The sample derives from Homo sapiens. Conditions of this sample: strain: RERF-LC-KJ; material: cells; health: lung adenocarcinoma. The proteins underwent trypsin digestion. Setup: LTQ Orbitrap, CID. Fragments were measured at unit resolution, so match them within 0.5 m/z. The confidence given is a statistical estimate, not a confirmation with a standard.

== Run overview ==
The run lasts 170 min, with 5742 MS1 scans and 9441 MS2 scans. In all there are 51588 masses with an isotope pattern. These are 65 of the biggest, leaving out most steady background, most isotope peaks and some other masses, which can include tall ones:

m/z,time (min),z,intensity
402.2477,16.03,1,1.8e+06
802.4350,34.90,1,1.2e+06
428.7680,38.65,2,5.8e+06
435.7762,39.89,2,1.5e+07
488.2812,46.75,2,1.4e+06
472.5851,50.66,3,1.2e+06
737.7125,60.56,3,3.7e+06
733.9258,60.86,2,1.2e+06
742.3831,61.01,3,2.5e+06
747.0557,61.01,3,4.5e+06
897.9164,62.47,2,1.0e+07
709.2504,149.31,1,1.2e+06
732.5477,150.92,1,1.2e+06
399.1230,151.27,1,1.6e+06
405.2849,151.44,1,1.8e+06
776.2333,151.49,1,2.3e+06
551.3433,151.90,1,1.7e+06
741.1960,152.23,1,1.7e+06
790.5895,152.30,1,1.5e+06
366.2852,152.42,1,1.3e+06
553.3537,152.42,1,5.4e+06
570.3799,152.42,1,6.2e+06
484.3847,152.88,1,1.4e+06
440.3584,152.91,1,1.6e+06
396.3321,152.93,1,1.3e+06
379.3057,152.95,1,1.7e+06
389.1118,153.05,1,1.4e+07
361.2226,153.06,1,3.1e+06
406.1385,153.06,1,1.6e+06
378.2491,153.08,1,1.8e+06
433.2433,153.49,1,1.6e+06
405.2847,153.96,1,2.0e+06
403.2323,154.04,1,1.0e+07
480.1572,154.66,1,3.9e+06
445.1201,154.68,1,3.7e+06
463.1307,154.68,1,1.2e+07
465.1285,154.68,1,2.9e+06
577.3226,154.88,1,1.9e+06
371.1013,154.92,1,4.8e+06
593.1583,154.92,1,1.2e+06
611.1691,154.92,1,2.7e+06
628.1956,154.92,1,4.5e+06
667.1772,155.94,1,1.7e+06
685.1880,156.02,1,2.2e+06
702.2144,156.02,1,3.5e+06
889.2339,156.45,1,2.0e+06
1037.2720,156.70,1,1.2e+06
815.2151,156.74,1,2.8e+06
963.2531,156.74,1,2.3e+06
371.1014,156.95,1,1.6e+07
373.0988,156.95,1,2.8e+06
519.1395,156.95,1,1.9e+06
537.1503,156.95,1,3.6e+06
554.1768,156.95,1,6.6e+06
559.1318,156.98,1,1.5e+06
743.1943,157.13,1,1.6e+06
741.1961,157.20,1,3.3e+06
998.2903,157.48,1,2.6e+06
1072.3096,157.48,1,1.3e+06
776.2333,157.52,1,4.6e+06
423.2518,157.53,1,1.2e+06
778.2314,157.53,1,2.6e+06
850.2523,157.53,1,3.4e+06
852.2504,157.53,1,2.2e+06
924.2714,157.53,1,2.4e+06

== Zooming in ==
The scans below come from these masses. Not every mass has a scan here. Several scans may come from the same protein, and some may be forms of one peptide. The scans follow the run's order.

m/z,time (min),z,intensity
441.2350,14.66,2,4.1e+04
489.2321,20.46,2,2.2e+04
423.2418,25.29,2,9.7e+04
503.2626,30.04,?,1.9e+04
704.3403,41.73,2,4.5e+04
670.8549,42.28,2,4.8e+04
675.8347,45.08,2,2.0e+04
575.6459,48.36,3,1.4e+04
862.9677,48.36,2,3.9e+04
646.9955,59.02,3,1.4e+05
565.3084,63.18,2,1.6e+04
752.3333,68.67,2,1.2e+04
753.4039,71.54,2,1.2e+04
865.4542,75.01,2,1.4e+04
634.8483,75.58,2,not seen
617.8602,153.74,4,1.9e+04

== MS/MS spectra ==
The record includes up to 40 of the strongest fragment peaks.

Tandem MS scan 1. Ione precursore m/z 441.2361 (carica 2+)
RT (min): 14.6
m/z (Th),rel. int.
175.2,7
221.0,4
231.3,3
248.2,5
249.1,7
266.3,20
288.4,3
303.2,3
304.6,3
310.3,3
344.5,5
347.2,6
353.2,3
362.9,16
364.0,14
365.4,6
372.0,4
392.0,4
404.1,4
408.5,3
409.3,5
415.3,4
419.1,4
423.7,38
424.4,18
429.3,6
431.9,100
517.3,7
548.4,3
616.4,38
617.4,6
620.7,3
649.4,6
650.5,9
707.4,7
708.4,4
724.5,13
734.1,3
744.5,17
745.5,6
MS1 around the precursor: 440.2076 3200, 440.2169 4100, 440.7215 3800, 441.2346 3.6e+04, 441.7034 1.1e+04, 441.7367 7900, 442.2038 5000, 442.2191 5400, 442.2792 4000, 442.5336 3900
ID: HQVLNDR (99%)
Source protein: Clustered mitochondria protein homolog (CLUH, O75153)
Peak annotations:
431.9,prec-H2O(2+)
616.4,y5
266.3,b2
744.5,y6
707.4,b6
517.3,y4
175.2,y1
249.1,b2-NH3
347.2,b3-H2O
745.5,y6 isotope
365.4,b3
617.4,y5 isotope
248.2,b2-H2O
708.4,b6 isotope
404.1,y3

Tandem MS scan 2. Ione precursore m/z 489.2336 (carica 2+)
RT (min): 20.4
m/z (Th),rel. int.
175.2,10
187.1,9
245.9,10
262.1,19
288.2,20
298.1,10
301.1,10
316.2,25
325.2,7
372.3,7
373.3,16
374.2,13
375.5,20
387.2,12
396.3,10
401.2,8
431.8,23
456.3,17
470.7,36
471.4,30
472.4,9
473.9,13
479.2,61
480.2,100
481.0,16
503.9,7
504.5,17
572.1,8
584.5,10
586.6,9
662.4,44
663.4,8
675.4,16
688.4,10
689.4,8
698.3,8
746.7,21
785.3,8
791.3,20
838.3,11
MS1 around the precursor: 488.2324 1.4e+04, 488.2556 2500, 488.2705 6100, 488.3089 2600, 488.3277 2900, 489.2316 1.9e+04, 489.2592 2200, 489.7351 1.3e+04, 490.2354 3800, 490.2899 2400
ID: DAEGTELSR (99%)
Source protein: Uncharacterized protein C6orf132 (C6orf132, Q5T0Z8)
Peak annotations:
480.2,prec-H2O(2+)
662.4,y6
316.2,b3
431.8,y8(2+)
288.2,a3
375.5,y3
791.3,y7
262.1,y2
456.3,b5-H2O
504.5,y4
373.3,b4
396.3,y7(2+)
175.2,y1
298.1,b3-H2O
187.1,b2
663.4,y6 isotope
698.3,b7-H2O
785.3,b8-H2O

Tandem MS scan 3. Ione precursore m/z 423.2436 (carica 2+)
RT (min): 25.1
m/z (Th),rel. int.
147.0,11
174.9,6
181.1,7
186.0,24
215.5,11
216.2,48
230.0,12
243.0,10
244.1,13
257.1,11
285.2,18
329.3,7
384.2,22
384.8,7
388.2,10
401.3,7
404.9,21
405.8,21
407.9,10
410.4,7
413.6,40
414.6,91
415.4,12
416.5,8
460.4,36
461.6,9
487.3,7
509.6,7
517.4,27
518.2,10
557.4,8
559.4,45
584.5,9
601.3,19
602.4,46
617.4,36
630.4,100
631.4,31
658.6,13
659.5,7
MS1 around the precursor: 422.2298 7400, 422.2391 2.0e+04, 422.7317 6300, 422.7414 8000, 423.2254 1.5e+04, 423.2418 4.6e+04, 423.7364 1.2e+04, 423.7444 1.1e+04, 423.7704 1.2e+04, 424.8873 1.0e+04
ID: ITGGSSVPK (75%)
Source protein: BRCA2-interacting transcriptional repressor EMSY (EMSY, Q7Z589), if the peptide is right
Peak annotations:
414.6,prec-H2O(2+)
602.4,b7
631.4,y7
517.4,y5
244.1,y2 or a3
147.0,y1
518.2,y5 isotope
557.4,y6-NH3
329.3,b4

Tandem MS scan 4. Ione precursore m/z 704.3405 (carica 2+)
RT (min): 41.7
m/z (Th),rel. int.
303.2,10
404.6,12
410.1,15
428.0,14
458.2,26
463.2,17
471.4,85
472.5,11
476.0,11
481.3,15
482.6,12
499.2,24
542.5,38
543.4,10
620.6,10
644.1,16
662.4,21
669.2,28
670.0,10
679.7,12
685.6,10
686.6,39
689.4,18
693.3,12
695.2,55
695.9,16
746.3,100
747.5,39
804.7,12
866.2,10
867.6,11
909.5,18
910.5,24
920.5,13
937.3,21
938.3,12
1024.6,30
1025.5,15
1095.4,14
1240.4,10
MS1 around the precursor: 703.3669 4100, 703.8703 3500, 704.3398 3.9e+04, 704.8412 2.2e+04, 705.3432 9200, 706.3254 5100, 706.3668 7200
ID: APGSADYGFAPAAGR (99%)
Source protein: Uncharacterized protein C6orf132 (C6orf132, Q5T0Z8)
Peak annotations:
746.3,y8
471.4,y5
695.2,prec-H2O(2+)
747.5,y8 isotope
542.5,y6
1024.6,y10
499.2,b6
937.3,b10
662.4,b7
909.5,y9
689.4,y7
1025.5,y10 isotope
481.3,b6-H2O
1095.4,y11
938.3,b10 isotope
472.5,y5 isotope
543.4,y6 isotope
303.2,y3
620.6,y13(2+)

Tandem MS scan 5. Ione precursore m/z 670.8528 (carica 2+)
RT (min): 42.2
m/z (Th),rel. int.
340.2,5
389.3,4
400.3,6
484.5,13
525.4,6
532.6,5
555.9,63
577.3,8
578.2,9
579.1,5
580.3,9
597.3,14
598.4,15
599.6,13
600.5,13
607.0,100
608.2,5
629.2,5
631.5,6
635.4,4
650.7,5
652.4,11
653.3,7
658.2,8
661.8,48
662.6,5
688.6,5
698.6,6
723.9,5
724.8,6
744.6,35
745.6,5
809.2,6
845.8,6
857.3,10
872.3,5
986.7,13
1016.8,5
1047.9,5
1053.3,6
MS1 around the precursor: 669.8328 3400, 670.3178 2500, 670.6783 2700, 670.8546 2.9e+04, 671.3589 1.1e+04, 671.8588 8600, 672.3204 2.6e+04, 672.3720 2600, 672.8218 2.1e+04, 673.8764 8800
ID: GAPEGGQPYPVLR (99%)
Source protein: Macrophage-stimulating protein receptor (MST1R, Q04912)
Peak annotations:
607.0,y11(2+)
661.8,prec-H2O(2+)
744.6,y6
597.3,b7
986.7,y9
484.5,y4
857.3,b9
580.3,b7-NH3
745.6,y6 isotope

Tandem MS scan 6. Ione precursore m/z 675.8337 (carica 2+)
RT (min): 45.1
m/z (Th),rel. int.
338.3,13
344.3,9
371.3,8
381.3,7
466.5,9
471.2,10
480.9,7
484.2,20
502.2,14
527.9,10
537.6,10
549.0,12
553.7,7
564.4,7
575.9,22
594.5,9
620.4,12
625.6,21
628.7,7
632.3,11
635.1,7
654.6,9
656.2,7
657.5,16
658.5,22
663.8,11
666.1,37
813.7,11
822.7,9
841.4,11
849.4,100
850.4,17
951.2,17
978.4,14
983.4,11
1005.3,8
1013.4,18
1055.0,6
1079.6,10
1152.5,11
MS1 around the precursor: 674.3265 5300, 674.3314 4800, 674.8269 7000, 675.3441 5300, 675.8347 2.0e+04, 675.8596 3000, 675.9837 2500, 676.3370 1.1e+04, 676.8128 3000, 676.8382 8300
ID: LSATEPELGDYR (99%)
Source protein: Macrophage-stimulating protein receptor (MST1R, Q04912)
Peak annotations:
849.4,y7
575.9,y10(2+)
484.2,b5-H2O
1013.4,b10
850.4,y7 isotope
978.4,y8
502.2,b5
338.3,y2
841.4,b8
1079.6,y9
480.9,y8-H2O(2+)

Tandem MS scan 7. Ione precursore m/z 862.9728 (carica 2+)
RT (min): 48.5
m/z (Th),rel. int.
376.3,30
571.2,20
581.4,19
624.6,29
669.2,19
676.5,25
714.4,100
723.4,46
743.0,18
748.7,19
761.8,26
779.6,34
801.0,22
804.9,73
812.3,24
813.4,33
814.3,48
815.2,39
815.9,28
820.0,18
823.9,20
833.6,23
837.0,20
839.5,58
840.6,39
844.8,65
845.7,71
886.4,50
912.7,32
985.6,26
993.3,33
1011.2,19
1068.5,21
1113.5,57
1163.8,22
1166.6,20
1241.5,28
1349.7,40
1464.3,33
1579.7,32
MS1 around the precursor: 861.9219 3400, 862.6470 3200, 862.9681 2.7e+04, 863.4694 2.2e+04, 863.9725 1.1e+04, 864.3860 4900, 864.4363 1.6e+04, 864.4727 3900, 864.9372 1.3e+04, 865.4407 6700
ID: LQLEQQVATGPALDNK (99%)
Source protein: Plexin-B2 (PLXNB2, O15031)
Peak annotations:
714.4,y7
839.5,b7
1113.5,y11
886.4,y9
723.4,b6-NH3
1349.7,b13
840.6,b7 isotope
376.3,y3
1241.5,y12
985.6,y10
1068.5,b10

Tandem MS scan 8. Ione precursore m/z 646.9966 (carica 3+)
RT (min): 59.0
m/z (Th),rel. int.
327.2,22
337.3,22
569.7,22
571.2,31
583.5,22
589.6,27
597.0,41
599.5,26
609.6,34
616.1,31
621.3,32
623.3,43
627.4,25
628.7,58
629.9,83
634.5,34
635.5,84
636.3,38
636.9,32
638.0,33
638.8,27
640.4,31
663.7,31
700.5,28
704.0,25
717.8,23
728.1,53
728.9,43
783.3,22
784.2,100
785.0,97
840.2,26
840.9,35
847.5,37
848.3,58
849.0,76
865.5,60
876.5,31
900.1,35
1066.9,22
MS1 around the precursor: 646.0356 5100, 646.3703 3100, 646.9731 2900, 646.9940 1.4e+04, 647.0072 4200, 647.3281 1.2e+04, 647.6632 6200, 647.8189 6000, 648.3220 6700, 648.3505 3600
ID: ATVVVEATEPEPSGSIANPA (30%) / EEPKEDPSGAAVPEMPKK (10%)
Another sequence also explains some of the peaks.
Source protein: Microtubule-associated protein 1B (MAP1B, P46821), if the peptide is right
Peak annotations (top candidate):
784.2,b16(2+)
728.1,b15(2+)
599.5,b6

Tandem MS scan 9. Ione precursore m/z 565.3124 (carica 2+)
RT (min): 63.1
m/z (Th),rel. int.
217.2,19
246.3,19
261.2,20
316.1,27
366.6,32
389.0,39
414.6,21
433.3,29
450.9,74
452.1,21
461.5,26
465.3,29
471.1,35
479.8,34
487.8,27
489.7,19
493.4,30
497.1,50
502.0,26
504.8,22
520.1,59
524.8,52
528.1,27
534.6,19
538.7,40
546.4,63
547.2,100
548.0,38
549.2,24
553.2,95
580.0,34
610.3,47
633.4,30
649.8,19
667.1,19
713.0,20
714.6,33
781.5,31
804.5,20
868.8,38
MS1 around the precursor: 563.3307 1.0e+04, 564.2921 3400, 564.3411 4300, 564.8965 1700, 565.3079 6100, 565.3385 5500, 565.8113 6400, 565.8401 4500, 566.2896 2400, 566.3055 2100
ID: none found

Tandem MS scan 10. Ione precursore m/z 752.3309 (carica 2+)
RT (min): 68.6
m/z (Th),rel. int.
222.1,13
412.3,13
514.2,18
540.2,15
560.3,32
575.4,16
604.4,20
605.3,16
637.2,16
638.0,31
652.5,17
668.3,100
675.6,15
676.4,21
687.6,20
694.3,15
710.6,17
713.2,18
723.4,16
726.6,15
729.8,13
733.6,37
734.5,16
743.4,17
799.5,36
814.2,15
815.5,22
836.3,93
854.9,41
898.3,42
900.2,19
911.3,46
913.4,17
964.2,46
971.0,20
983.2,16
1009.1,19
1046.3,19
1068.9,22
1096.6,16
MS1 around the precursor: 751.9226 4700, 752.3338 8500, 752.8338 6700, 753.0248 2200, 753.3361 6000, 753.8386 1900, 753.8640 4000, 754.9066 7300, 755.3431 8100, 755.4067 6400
ID: FMEPVTMQESGTF (60%)
Source protein: Plexin-B2 (PLXNB2, O15031), if the peptide is right
Peak annotations:
668.3,y6
836.3,b7
964.2,b8
799.5,y7
604.4,b5
900.2,y8
743.4,prec-H2O(2+)
1096.6,y10
540.2,y5

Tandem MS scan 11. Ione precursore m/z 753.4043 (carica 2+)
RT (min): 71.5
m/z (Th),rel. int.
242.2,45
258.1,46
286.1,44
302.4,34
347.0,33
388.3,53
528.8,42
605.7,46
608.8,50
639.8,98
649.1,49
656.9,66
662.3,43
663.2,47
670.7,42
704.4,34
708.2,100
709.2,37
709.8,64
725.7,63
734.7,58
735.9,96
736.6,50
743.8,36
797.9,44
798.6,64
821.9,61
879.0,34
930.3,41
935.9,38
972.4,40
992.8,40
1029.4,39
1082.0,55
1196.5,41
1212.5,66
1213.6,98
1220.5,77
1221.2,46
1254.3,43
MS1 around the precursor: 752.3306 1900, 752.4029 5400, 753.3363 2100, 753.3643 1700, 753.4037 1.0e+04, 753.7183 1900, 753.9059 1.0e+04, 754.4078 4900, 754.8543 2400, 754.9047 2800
ID: VWVNGNKPGFIQF (30%)
Source protein: CAP-Gly domain-containing linker protein 1 (CLIP1, P30622), if the peptide is right
Peak annotations:
708.2,y6
1220.5,y11
1212.5,b11
258.1,a2
286.1,b2
709.2,y6 isotope

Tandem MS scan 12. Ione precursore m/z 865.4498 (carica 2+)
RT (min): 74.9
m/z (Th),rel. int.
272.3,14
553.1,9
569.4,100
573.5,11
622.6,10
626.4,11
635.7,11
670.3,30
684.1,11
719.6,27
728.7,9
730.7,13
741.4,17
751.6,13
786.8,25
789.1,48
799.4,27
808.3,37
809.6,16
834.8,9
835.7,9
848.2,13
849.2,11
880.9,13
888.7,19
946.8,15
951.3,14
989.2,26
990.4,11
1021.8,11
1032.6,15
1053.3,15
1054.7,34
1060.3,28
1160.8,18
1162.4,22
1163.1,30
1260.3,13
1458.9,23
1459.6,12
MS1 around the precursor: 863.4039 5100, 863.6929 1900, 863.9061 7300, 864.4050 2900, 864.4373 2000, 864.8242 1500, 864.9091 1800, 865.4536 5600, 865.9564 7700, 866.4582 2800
ID: TGLPTVPSSAYSHREK (55%) / LAWVGDVFTATPAEPR (20%)
Another sequence also explains some of the peaks.
Source protein: Centrosome-associated protein ALMS1 (ALMS1, Q8TCU4), if the peptide is right
Peak annotations (top candidate):
569.4,y4 or b6
786.8,y14(2+)
1458.9,y13
272.3,b3

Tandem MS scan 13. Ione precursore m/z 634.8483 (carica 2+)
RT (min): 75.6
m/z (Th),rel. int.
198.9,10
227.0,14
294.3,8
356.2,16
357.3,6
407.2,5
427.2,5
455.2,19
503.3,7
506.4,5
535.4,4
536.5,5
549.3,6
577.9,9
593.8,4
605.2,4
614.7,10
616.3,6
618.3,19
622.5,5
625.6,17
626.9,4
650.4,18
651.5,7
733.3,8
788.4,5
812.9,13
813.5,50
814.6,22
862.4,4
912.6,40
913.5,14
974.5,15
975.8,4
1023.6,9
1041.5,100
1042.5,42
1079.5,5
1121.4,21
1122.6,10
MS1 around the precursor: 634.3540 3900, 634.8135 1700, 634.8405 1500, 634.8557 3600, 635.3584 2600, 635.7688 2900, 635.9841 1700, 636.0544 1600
ID: LLEVYDQLFK via the M+1 peak (90%)
Source protein: Nuclear pore complex protein Nup155 (NUP155, O75694)
Peak annotations:
1041.5,y8
813.5,y6
1042.5,y8 isotope
912.6,y7
814.6,y6 isotope
1121.4,b9
455.2,b4
618.3,b5
650.4,y5
625.6,prec-H2O(2+)
356.2,b3
974.5,b8
913.5,y7 isotope
227.0,b2
198.9,a2
1122.6,b9 isotope
577.9,y9(2+)
1023.6,y8-H2O
294.3,y2
733.3,b6
651.5,y5 isotope
407.2,y3
427.2,a4
535.4,y4

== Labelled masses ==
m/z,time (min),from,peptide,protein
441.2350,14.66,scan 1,HQVLNDR,CLUH
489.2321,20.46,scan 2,DAEGTELSR,C6orf132
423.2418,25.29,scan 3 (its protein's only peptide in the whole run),ITGGSSVPK (uncertain),"EMSY, if the peptide is right (rests on one peptide)"
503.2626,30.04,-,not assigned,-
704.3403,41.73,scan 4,APGSADYGFAPAAGR,C6orf132
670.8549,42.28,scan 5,GAPEGGQPYPVLR,MST1R
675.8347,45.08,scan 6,LSATEPELGDYR,MST1R
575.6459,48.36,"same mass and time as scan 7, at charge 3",LQLEQQVATGPALDNK,PLXNB2
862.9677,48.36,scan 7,LQLEQQVATGPALDNK,PLXNB2
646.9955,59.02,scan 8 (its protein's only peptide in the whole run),ATVVVEATEPEPSGSIANPA (only a guess),"MAP1B, if the peptide is right (rests on one peptide)"
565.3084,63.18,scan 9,not assigned,-
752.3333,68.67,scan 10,FMEPVTMQESGTF (uncertain),"PLXNB2, if the peptide is right"
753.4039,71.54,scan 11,VWVNGNKPGFIQF (only a guess),"CLIP1, if the peptide is right"
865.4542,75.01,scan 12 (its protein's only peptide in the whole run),TGLPTVPSSAYSHREK (uncertain),"ALMS1, if the peptide is right (rests on one peptide)"
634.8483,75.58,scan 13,LLEVYDQLFK via the M+1 peak,NUP155
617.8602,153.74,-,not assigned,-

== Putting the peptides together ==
- Scans 2 and 4: 2 peptides of Uncharacterized protein C6orf132 (C6orf132, Q5T0Z8). These scans cover residues 923-931 and 1136-1150 of its 1188 residues.
- Scans 5 and 6: 2 peptides of Macrophage-stimulating protein receptor (MST1R, Q04912). These scans cover residues 283-294 and 310-322 of its 1400 residues.